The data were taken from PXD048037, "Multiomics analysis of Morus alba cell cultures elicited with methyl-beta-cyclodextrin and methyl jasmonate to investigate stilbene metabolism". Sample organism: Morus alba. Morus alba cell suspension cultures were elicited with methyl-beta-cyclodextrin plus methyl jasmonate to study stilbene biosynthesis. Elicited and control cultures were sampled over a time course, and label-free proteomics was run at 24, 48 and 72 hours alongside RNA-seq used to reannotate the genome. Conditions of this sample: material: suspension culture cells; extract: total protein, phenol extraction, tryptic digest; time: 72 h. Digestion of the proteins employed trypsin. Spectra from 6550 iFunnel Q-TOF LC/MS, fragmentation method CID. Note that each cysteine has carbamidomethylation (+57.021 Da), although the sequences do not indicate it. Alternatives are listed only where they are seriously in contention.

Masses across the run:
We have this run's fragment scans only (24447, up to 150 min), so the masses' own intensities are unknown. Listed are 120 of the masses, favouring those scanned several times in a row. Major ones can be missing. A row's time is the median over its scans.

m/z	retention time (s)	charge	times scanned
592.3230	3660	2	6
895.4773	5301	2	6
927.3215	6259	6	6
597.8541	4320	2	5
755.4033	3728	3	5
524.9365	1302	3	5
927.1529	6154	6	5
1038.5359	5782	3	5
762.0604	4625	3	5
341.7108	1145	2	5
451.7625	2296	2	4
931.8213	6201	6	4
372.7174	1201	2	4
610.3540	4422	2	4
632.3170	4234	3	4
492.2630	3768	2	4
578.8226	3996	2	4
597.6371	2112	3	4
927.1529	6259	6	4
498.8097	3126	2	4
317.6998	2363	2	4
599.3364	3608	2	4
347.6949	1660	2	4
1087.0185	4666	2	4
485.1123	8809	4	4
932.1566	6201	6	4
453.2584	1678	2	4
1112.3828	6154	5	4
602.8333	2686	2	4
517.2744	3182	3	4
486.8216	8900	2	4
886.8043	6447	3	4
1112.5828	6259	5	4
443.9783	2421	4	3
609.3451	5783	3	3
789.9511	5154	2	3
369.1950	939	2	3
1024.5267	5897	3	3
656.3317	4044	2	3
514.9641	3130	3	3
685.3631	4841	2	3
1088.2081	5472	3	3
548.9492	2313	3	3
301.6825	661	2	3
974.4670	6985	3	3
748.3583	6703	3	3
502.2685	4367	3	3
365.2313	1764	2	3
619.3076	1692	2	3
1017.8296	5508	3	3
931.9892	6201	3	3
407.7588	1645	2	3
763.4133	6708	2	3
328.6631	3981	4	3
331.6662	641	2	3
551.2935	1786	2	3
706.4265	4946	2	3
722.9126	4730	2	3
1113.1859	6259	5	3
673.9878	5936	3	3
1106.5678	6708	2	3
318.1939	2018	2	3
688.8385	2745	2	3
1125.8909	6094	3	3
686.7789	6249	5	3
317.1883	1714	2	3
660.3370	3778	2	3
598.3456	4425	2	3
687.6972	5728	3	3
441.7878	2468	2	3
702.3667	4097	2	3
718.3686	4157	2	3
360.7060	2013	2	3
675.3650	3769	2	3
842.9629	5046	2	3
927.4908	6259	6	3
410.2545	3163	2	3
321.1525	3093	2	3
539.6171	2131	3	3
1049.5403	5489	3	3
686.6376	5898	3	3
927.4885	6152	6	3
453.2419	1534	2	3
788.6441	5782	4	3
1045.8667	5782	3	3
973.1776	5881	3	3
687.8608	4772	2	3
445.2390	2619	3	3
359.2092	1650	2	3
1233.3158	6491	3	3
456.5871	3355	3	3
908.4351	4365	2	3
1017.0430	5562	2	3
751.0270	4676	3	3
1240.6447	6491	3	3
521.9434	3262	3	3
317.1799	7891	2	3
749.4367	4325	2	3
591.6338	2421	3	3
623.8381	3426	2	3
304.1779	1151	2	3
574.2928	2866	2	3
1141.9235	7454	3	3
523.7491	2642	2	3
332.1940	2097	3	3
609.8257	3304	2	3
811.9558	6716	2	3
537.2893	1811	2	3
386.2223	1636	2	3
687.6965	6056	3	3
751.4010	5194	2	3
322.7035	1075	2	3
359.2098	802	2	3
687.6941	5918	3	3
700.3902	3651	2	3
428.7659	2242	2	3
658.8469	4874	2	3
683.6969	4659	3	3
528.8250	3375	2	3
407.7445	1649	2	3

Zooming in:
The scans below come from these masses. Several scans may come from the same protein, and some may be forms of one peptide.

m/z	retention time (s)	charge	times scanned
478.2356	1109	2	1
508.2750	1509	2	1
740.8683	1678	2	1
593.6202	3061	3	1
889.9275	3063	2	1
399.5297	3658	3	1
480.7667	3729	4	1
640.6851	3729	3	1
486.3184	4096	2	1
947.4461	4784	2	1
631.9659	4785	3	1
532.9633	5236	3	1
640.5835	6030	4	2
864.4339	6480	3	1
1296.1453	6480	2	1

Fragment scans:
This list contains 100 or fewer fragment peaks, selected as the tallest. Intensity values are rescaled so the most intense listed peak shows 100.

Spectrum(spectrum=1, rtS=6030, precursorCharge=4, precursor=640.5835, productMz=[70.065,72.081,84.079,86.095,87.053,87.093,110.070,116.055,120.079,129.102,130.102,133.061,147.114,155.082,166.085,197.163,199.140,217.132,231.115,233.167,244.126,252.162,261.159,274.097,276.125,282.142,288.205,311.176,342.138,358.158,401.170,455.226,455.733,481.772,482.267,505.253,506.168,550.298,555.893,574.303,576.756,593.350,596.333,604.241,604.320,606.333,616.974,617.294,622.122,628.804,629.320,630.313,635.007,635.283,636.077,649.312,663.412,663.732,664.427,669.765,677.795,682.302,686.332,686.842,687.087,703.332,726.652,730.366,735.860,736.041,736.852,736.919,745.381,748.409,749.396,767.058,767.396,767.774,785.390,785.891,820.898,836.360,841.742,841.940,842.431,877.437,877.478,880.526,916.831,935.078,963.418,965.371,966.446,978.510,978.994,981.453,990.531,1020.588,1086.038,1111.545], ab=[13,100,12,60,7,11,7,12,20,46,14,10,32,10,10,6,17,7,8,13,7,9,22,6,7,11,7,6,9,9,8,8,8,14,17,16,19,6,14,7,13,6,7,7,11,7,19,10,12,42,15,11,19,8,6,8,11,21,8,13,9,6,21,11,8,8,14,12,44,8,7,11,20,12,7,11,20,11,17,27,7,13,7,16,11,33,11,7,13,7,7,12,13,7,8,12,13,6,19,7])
First choice: LFKPFDELVVDFKDFDVAASEK (secure, 99%)
Protein: Protein disulfide-isomerase (L484_013361, W9R743, Morus notabilis)
Fragment matches:
70.07  immonium P
72.08  immonium V
84.08  immonium K-17
86.10  immonium L/I
120.08  immonium F
129.10  y1-18
147.11  y1
233.17  a2
244.13  y5-18^2
261.16  b2
505.25  y5
604.32  y6
628.80  y11^2
636.08  p-18^4
686.33  y12^2
735.86  y13^2
748.41  b6
767.06  y20^3
767.40  y20^3 isotope
785.39  y14^2
785.89  y14^2 isotope
841.94  y15^2
877.44  b7
978.51  b16^2
981.45  y9
990.53  b8
1086.04  y19^2

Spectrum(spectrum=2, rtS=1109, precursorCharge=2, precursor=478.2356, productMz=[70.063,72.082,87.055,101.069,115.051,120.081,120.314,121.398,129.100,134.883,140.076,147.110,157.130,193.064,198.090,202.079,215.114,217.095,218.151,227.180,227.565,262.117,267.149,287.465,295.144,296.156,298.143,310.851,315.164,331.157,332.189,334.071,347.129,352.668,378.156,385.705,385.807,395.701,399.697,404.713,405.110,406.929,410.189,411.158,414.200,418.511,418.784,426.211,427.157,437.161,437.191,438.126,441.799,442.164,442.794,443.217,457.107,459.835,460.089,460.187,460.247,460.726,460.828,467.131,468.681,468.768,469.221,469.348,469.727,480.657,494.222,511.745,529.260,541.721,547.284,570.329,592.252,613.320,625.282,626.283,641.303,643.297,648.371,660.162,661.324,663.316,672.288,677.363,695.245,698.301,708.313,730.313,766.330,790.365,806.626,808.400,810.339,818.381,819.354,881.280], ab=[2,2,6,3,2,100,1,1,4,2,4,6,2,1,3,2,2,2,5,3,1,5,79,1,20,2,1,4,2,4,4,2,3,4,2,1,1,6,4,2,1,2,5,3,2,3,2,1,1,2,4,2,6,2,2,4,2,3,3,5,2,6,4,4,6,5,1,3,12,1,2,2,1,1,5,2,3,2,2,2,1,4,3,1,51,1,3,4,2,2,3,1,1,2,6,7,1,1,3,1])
First choice: FFNSQNAK (secure, 99%)
Protein: Protein disulfide-isomerase (L484_013361, W9R743, Morus notabilis)
Fragment matches:
87.06  immonium N
101.07  immonium Q
120.08  immonium F
129.10  y1-18
147.11  y1
218.15  y2
262.12  int. FN
267.15  a2
295.14  b2
315.16  y3-17
332.19  y3
395.70  y7-18^2
443.22  y4-17
460.25  y4
469.22  p-18^2
469.73  p-17^2
547.28  y5
661.32  y6
808.40  y7

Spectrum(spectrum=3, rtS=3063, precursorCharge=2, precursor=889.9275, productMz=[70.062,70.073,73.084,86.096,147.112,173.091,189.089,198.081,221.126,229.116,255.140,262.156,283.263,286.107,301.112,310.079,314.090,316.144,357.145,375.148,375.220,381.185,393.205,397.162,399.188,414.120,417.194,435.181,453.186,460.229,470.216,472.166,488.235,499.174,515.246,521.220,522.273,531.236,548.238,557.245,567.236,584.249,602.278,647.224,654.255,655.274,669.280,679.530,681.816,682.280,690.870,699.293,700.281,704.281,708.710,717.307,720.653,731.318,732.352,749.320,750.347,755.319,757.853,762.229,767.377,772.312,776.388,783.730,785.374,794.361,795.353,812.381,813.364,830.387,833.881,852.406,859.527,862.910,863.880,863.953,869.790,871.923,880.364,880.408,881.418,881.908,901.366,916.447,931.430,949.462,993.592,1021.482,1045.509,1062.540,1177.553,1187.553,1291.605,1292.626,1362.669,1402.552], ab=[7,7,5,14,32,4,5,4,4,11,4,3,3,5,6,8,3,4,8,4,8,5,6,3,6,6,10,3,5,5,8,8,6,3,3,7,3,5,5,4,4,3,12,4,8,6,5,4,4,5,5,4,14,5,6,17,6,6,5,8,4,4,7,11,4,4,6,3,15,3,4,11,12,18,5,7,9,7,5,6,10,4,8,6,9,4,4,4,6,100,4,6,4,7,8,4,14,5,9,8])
First choice: LDSTANDIPNDTFEVK (secure, 99%)
Protein: Protein disulfide-isomerase (L484_013361, W9R743, Morus notabilis)
Fragment matches:
86.10  immonium L/I
147.11  y1
173.09  int. TA
229.12  b2
301.11  int. AND
316.14  b3
375.15  int. DSTA
375.22  y3
399.19  b4-18
417.19  b4
470.22  b5-18
488.24  b5
602.28  b6
681.82  y12^2
699.29  b7-18
700.28  b7-17
704.28  int. PNDTFE
717.31  b7
732.35  y13^2
812.38  b8-18
813.36  b8-17
830.39  b8
852.41  y7
881.42  p-17^2
931.43  y8-18
949.46  y8
1045.51  y9-17
1062.54  y9
1177.55  y10
1291.61  y11
1362.67  y12

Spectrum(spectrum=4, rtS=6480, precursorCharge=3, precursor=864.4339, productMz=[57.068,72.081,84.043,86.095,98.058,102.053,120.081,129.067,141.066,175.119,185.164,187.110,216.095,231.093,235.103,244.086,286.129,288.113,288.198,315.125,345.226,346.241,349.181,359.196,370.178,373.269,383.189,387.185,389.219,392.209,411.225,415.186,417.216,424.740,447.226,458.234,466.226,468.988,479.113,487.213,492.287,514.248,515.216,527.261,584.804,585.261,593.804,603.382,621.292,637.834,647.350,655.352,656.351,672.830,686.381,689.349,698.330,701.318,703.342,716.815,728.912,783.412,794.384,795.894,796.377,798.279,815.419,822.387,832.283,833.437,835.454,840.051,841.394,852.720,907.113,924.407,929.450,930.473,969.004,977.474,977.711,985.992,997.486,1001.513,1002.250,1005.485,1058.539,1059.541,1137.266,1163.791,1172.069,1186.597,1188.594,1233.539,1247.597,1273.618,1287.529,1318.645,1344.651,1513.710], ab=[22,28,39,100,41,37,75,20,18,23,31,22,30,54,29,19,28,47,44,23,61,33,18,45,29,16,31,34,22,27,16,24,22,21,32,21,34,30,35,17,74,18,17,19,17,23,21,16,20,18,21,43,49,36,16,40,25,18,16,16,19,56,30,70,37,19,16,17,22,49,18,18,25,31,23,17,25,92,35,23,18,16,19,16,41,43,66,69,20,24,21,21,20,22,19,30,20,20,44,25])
First choice: TEGVSFLVGDLEASQGAFQYFGLR (secure, 99%)
Protein: Protein disulfide-isomerase (L484_013361, W9R743, Morus notabilis)
Fragment matches:
72.08  immonium V
84.04  immonium E-18
86.10  immonium L/I
102.05  immonium E
120.08  immonium F
175.12  y1
216.10  int. SQ
231.09  b2
288.11  b3
288.20  y2
345.23  y3
387.19  b4
392.21  y6^2
492.29  y4
593.80  y10^2
621.29  b6
655.35  y5
672.83  y12^2
783.41  y6
815.42  b8-18
833.44  b8
929.45  y17^2
930.47  y7
977.47  y18-17^2
985.99  y18^2
1001.51  y8
1005.49  b10
1058.54  y9
1059.54  y19^2
1172.07  y22-18^2
1186.60  y10
1247.60  b12
1273.62  y11
1318.65  b13
1344.65  y12

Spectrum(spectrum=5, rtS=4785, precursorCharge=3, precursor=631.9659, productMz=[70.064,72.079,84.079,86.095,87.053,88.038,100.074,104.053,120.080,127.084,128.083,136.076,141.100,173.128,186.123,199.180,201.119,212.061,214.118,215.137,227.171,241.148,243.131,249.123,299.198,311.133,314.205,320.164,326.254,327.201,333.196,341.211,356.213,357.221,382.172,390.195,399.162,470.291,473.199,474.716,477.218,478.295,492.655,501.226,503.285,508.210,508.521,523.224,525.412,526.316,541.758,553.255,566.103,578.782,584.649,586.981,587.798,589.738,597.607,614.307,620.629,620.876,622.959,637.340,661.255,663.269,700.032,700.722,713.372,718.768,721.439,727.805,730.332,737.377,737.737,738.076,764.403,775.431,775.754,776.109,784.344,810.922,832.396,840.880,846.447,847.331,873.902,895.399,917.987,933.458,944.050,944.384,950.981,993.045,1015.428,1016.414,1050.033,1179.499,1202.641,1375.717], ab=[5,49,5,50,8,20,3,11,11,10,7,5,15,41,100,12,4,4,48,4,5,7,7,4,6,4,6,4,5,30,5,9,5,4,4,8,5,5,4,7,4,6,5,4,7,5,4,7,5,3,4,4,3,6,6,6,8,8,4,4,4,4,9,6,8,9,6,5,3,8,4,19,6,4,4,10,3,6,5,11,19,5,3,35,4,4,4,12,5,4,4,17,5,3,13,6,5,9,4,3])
First choice: NVLLEFYAPWCGHCK (secure, 99%)
Protein: Protein disulfide-isomerase (L484_013361, W9R743, Morus notabilis)
Fragment matches:
70.06  immonium P
72.08  immonium V
84.08  immonium K-17
86.10  immonium L/I
120.08  immonium F
136.08  immonium Y
186.12  a2
214.12  b2
215.14  int. LE-28
243.13  int. LE
327.20  b3
382.17  int. FYA
501.23  y4
503.29  int. LLEF
508.21  y8^2
589.74  y9^2
661.26  y5
663.27  y10^2
727.81  y11^2
784.34  y12^2
840.88  y13^2
847.33  y6
933.46  b8-17
944.38  y7
1015.43  y8

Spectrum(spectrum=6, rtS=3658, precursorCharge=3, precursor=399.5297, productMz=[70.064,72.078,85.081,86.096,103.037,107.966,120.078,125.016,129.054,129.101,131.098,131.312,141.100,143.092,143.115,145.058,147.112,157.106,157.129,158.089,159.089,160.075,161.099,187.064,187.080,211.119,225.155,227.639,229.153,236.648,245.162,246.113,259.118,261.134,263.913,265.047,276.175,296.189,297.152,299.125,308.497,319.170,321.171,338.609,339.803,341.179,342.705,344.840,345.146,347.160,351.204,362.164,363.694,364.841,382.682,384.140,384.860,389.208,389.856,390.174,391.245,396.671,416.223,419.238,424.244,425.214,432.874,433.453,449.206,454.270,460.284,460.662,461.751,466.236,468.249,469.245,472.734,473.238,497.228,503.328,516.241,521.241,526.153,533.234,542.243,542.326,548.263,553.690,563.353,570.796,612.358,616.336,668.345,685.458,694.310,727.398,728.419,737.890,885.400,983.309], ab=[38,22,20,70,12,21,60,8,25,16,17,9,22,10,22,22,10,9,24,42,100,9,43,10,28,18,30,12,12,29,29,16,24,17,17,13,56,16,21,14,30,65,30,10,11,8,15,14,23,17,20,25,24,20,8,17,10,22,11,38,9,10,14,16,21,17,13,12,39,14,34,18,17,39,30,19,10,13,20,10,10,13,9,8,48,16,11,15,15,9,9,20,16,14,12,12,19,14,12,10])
First choice: none found

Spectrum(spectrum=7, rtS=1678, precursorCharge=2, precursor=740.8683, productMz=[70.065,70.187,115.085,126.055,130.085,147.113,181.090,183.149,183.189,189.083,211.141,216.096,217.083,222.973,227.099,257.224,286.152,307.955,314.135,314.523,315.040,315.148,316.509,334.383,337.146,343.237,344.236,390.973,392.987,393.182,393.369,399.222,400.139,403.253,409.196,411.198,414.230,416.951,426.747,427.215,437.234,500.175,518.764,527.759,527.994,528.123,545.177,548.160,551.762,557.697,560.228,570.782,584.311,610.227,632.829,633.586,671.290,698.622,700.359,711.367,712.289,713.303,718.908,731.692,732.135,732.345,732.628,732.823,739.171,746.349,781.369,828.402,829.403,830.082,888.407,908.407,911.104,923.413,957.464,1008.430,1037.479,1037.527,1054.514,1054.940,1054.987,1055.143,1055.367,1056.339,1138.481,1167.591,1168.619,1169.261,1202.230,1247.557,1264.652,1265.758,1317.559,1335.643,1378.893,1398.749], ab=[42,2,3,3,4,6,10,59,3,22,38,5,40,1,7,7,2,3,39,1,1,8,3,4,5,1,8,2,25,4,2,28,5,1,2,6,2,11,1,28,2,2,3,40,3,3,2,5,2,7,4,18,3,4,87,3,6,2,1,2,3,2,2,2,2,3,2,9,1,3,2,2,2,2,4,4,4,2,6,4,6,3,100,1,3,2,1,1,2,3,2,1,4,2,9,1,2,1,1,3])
First choice: SEPIPEQNNEPVK (secure, 98%)
Protein: Protein disulfide-isomerase (L484_013361, W9R743, Morus notabilis)
Fragment matches:
70.07  immonium P
130.09  y1-17
147.11  y1
183.15  int. PI-28
211.14  int. PI
217.08  b2
314.14  b3
343.24  y3
399.22  a4
427.22  b4
518.76  y9-18^2
527.76  y9^2
584.31  y10^2
632.83  y11^2
700.36  y6
712.29  int. PEQNNE
732.35  p-17^2
781.37  b7
957.46  y8
1037.48  y9-17
1054.51  y9
1138.48  b10
1167.59  y10
1264.65  y11

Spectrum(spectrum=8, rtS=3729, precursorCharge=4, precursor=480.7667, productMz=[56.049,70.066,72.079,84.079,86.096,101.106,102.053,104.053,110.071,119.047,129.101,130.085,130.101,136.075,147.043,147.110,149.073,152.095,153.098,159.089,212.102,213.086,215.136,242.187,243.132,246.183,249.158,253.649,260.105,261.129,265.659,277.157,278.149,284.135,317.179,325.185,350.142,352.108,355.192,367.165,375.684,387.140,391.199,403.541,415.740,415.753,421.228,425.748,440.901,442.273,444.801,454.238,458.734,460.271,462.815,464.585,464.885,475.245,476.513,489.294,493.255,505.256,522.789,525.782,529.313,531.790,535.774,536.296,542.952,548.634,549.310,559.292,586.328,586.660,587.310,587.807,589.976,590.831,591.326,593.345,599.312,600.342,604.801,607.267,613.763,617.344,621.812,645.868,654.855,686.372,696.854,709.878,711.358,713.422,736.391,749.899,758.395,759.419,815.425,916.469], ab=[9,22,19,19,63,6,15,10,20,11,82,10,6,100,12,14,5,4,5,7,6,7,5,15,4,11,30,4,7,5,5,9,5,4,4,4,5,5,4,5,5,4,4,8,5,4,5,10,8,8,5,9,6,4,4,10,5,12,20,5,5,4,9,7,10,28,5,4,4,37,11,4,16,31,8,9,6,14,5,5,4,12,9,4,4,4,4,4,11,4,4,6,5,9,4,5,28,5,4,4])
First choice: YLKPNLEPDHIAPWVK (secure, 99%)
Protein: Protein disulfide-isomerase (L484_013361, W9R743, Morus notabilis)
Fragment matches:
70.07  immonium P
72.08  immonium V
86.10  immonium L/I
101.11  immonium K
102.05  immonium E
110.07  immonium H
129.10  y1-18
130.09  y1-17
136.08  immonium Y
159.09  immonium W
212.10  int. PN
213.09  int. PD
242.19  int. LK
243.13  int. LE
246.18  y2
249.16  a2
277.16  b2
325.19  int. PNL
421.23  b7-17^2
425.75  y7^2
440.90  b11^3
464.59  b12^3
476.51  p-17^4
522.79  y9-18^2
529.31  y4
531.79  y9^2
535.77  b9^2
548.63  y14^3
586.33  y15^3
586.66  y15^3 isotope
587.31  y10-18^2
587.81  y10-17^2
599.31  b5-17
600.34  y5
709.88  y12^2
713.42  y6
736.39  b13-17^2
749.90  y13-17^2
758.40  y13^2

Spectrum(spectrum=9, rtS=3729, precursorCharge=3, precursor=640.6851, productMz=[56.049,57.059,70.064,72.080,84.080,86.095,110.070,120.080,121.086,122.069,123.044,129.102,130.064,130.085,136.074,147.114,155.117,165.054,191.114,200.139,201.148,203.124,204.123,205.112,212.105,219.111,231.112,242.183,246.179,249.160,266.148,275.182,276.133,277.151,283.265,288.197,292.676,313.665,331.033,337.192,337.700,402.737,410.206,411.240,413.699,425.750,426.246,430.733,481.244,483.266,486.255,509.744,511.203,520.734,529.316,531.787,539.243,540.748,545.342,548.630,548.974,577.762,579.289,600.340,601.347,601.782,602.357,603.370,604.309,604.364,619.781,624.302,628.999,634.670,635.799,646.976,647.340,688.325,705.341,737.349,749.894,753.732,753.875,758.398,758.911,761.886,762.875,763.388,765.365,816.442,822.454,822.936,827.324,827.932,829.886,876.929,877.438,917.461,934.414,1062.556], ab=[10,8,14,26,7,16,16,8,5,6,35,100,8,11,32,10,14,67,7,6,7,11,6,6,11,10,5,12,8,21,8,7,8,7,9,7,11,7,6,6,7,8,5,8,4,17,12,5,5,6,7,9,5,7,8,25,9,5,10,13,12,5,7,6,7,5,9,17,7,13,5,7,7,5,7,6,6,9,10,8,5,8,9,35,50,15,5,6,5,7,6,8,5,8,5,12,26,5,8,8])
Same neutral mass as scan 8, at another charge and at about the same time. Recurring here: that scan's b2, y2, y4, y5, y7^2, y9^2, y13^2 and y14^3.
First choice: YLKPNLEPDHIAPWVK (secure, 99%)
Protein: Protein disulfide-isomerase (L484_013361, W9R743, Morus notabilis)
Fragment matches:
70.06  immonium P
72.08  immonium V
84.08  immonium K-17
86.10  immonium L/I
110.07  immonium H
129.10  y1-18
130.09  y1-17
136.07  immonium Y
147.11  y1
246.18  y2
249.16  a2
277.15  b2
425.75  y7^2
483.27  y8^2
529.32  y4
531.79  y9^2
548.63  y14^3
600.34  y5
604.31  b10^2
634.67  p-18^3
749.89  y13-17^2
758.40  y13^2
822.45  y14^2
1062.56  y9

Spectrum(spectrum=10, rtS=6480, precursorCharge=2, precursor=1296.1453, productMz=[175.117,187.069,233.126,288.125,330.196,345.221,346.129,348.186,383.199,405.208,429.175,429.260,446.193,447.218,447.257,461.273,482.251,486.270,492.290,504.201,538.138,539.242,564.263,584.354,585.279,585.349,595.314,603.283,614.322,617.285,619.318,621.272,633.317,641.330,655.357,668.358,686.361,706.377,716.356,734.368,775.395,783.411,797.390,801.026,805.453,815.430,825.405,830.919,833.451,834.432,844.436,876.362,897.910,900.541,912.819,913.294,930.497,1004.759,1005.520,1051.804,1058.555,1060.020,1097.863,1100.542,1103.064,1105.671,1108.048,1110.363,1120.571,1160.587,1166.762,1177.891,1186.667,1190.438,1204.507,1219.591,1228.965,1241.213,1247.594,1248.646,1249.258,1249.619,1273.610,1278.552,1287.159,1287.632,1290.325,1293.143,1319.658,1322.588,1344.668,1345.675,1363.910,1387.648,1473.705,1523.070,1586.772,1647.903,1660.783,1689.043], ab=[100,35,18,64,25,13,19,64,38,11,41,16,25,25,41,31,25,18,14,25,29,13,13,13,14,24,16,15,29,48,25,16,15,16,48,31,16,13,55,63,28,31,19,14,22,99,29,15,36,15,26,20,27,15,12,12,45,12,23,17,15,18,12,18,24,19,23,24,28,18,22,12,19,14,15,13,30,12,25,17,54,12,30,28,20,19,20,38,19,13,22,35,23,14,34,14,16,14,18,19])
The same neutral mass as scan 4, in a different charge state and at about the same time. The peaks in common include that scan's y1, y3, y4, y5, y6, y9, y11 and y12.
First choice: TEGVSFLVGDLEASQGAFQYFGLR (secure, 99%)
Protein: Protein disulfide-isomerase (L484_013361, W9R743, Morus notabilis)
Fragment matches:
175.12  y1
288.13  b3
345.22  y3
447.26  int. VSFL
492.29  y4
603.28  b6-18
655.36  y5
706.38  a7
716.36  b7-18
734.37  b7
783.41  y6
815.43  b8-18
833.45  b8
930.50  y7
1058.56  y9
1100.54  b11-18
1103.06  y20^2
1247.59  b12
1273.61  y11
1287.16  p-18^2
1287.63  p-17^2
1344.67  y12
1345.68  y12 isotope
1387.65  b14-18
1473.71  y13
1586.77  y14

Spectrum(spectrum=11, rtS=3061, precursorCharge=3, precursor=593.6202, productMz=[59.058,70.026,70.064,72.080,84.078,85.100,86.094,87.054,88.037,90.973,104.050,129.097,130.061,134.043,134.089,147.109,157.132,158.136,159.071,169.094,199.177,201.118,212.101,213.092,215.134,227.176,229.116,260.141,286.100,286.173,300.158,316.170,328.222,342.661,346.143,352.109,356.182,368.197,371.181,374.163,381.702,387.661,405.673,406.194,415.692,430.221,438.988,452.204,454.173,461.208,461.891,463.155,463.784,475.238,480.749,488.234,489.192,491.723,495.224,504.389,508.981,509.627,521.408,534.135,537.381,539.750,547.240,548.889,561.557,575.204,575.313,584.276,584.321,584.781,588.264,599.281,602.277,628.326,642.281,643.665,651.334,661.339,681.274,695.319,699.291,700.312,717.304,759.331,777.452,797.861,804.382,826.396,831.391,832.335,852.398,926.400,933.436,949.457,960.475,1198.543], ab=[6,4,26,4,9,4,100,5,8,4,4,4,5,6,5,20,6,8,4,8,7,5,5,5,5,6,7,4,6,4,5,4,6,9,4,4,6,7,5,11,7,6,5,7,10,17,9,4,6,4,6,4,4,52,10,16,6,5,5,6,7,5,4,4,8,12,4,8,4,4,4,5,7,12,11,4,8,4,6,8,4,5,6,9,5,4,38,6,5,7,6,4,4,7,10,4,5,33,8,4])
The same neutral mass as scan 3, at another charge and at about the same time. Shared peaks include scan 3's b2, b5, b6, b7, y7 and y8.
First choice: LDSTANDIPNDTFEVK (probable, 90%)
Protein: Protein disulfide-isomerase (L484_013361, W9R743, Morus notabilis)
Fragment matches:
70.06  immonium P
72.08  immonium V
86.09  immonium L/I
229.12  b2
374.16  int. STAN
475.24  y8^2
488.23  b5
584.28  b6-18
602.28  b6
699.29  b7-18
717.30  b7
852.40  y7
949.46  y8

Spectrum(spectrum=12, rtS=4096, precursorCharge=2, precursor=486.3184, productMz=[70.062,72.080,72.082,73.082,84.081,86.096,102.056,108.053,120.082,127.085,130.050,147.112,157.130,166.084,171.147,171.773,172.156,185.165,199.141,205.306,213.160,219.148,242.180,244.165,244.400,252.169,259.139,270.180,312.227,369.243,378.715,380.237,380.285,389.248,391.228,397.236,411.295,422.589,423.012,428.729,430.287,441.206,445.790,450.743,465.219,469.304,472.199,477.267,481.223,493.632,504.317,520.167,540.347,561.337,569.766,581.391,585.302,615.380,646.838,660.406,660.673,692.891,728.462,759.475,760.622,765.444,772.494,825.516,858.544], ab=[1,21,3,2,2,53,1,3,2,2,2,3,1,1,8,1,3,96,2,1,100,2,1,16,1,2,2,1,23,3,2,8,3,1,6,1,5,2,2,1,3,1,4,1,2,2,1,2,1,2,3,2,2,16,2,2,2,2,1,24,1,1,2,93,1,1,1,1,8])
First choice: IVVVGIFPK (secure, 99%)
Protein: Protein disulfide-isomerase (L484_013361, W9R743, Morus notabilis)
Fragment matches:
72.08  immonium V
73.08  immonium V isotope
84.08  immonium K-17
86.10  immonium L/I
120.08  immonium F
147.11  y1
185.17  a2
213.16  b2
244.17  y2
270.18  int. VGI
312.23  b3
380.24  y7^2
391.23  y3
411.30  b4
504.32  y4
561.34  y5
581.39  b6
660.41  y6
728.46  b7
759.48  y7
825.52  b8
858.54  y8

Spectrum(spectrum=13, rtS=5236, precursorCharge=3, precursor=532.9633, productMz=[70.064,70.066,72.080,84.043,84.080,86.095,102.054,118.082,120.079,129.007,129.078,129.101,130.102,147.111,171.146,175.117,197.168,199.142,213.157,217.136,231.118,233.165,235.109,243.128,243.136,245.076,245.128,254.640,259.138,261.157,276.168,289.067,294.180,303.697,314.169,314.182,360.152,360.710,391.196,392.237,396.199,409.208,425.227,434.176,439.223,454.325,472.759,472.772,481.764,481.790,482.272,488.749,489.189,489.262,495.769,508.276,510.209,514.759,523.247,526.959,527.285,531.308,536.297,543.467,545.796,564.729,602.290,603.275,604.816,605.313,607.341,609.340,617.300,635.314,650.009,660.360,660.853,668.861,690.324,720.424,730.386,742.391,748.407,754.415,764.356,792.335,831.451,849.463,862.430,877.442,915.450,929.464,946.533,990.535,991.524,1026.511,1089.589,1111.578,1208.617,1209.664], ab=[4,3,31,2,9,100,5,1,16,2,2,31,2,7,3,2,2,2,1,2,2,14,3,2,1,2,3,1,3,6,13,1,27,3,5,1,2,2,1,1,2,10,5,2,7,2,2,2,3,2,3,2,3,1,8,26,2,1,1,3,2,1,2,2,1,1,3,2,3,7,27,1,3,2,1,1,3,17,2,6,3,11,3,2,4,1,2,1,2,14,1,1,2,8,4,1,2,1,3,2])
Against scan 1, this peptide measures about 962.44 Da lighter. The peaks in common include that scan's b2, b6, b7, b8 and y1. Shifted by that mass, divided by the ion's charge: that scan's y13^2 to 254.64 (y4^2 here), y19^2 to 604.82 (y10^2 here).
First choice: LFKPFDELVVDFK (secure, 99%)
Protein: Protein disulfide-isomerase (L484_013361, W9R743, Morus notabilis)
Fragment matches:
70.07  immonium P
72.08  immonium V
84.04  immonium E-18
84.08  immonium K-17
86.10  immonium L/I
102.05  immonium E
120.08  immonium F
129.10  y1-18
147.11  y1
199.14  int. VV
213.16  int. LV
233.17  a2
245.08  int. DE
245.13  int. PF
254.64  y4^2
261.16  b2
276.17  y2-18
294.18  y2
314.17  int. VVD
360.15  int. PFD
391.20  y3-18
409.21  y3
439.22  b7^2
495.77  b8^2
508.28  y4
526.96  p-18^3
527.29  p-17^3
536.30  b9-18^2
604.82  y10^2
607.34  y5
660.36  y11-17^2
668.86  y11^2
720.42  y6
730.39  b6-18
742.39  y12^2
748.41  b6
831.45  y7-18
849.46  y7
877.44  b7
990.54  b8
1089.59  b9
1111.58  y9
1208.62  y10

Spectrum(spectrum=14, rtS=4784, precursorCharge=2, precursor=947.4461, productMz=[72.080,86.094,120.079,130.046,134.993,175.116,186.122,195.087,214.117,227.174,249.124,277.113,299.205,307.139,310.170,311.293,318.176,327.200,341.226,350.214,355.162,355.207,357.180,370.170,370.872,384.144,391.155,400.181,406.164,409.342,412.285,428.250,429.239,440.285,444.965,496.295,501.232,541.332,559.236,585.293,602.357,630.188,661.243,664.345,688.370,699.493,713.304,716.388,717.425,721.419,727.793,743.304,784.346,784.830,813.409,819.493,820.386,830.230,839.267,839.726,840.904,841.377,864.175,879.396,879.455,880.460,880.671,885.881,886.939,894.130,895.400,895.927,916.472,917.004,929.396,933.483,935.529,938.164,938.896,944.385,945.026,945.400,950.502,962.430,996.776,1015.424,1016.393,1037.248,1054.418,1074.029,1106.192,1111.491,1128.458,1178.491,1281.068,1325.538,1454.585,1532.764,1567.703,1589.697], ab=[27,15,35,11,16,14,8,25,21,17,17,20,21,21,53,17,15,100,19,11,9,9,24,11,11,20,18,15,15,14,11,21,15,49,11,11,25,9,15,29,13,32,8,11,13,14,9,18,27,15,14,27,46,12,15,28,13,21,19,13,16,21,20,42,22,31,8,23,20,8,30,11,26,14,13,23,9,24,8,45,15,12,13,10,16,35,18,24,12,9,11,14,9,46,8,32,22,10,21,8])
Same neutral mass as scan 5, in a different charge state and at about the same time. The peaks in common include that scan's b2, b3, y4, y5, y7, y8, y11^2 and y12^2.
First choice: NVLLEFYAPWCGHCK (secure, 99%)
Protein: Protein disulfide-isomerase (L484_013361, W9R743, Morus notabilis)
Fragment matches:
72.08  immonium V
86.09  immonium L/I
120.08  immonium F
186.12  a2
214.12  b2
299.21  a3
307.14  y2
310.17  b3-17
327.20  b3
440.29  b4
501.23  y4
661.24  y5
716.39  b6
727.79  y11^2
784.35  y12^2
879.46  b7
933.48  b8-17
944.39  y7
950.50  b8
1015.42  y8
1178.49  y9
1325.54  y10
1454.59  y11
1567.70  y12

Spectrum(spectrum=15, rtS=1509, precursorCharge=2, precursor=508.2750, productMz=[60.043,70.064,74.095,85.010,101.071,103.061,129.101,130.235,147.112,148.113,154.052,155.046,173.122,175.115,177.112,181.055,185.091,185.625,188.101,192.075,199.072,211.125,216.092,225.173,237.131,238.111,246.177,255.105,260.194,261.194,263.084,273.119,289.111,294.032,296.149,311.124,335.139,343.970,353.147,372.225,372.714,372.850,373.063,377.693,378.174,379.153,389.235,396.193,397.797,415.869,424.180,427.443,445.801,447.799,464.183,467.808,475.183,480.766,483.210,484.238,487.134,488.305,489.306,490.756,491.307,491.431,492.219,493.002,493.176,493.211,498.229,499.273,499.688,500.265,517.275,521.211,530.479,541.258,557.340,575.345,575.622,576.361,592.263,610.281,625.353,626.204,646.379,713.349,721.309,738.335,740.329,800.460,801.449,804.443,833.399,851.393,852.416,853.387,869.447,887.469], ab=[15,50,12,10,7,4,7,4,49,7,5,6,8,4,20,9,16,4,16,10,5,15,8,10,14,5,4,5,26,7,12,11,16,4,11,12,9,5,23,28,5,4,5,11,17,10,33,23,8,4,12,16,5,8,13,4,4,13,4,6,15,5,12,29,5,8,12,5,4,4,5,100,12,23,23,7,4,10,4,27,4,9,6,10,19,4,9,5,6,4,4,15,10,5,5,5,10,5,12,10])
First choice: QSGPASVEIK (secure, 99%)
Protein: Protein disulfide-isomerase (L484_013361, W9R743, Morus notabilis)
Fragment matches:
70.06  immonium P
101.07  a1
129.10  y1-18
147.11  y1
148.11  y1 isotope
188.10  a2
199.07  b2-17
255.11  b3-18
260.19  y2
273.12  b3
353.15  b4-17
372.23  y7^2
389.24  y3
424.18  b5-17
484.24  int. PASVE
488.31  y4
499.27  p-18^2
557.34  y5-18
575.35  y5
610.28  b7-17
646.38  y6
738.34  b8-18
800.46  y8
852.42  b9-17
869.45  b9
887.47  y9

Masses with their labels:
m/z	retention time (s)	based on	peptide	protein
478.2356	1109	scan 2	FFNSQNAK	Protein disulfide-isomerase (W9R743)
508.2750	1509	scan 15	QSGPASVEIK	Protein disulfide-isomerase (W9R743)
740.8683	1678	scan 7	SEPIPEQNNEPVK	Protein disulfide-isomerase (W9R743)
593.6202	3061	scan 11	LDSTANDIPNDTFEVK	Protein disulfide-isomerase (W9R743)
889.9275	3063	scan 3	LDSTANDIPNDTFEVK	Protein disulfide-isomerase (W9R743)
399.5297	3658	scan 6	unlabelled	-
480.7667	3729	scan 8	YLKPNLEPDHIAPWVK	Protein disulfide-isomerase (W9R743)
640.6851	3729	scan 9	YLKPNLEPDHIAPWVK	Protein disulfide-isomerase (W9R743)
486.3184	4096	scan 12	IVVVGIFPK	Protein disulfide-isomerase (W9R743)
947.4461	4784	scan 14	NVLLEFYAPWCGHCK	Protein disulfide-isomerase (W9R743)
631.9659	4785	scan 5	NVLLEFYAPWCGHCK	Protein disulfide-isomerase (W9R743)
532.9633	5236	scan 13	LFKPFDELVVDFK	Protein disulfide-isomerase (W9R743)
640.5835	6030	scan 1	LFKPFDELVVDFKDFDVAASEK	Protein disulfide-isomerase (W9R743)
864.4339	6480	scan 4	TEGVSFLVGDLEASQGAFQYFGLR	Protein disulfide-isomerase (W9R743)
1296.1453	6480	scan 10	TEGVSFLVGDLEASQGAFQYFGLR	Protein disulfide-isomerase (W9R743)

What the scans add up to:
- Scans 1, 2, 3, 4, 5, 7, 8, 9, 10, 11, 12, 13, 14 and 15: 10 peptides of Protein disulfide-isomerase (L484_013361, W9R743, Morus notabilis). These scans cover residues 138-147, 161-169, 214-235, 261-268, 296-319, 336-351, 364-376, 393-407 and 431-446 of its 502 residues.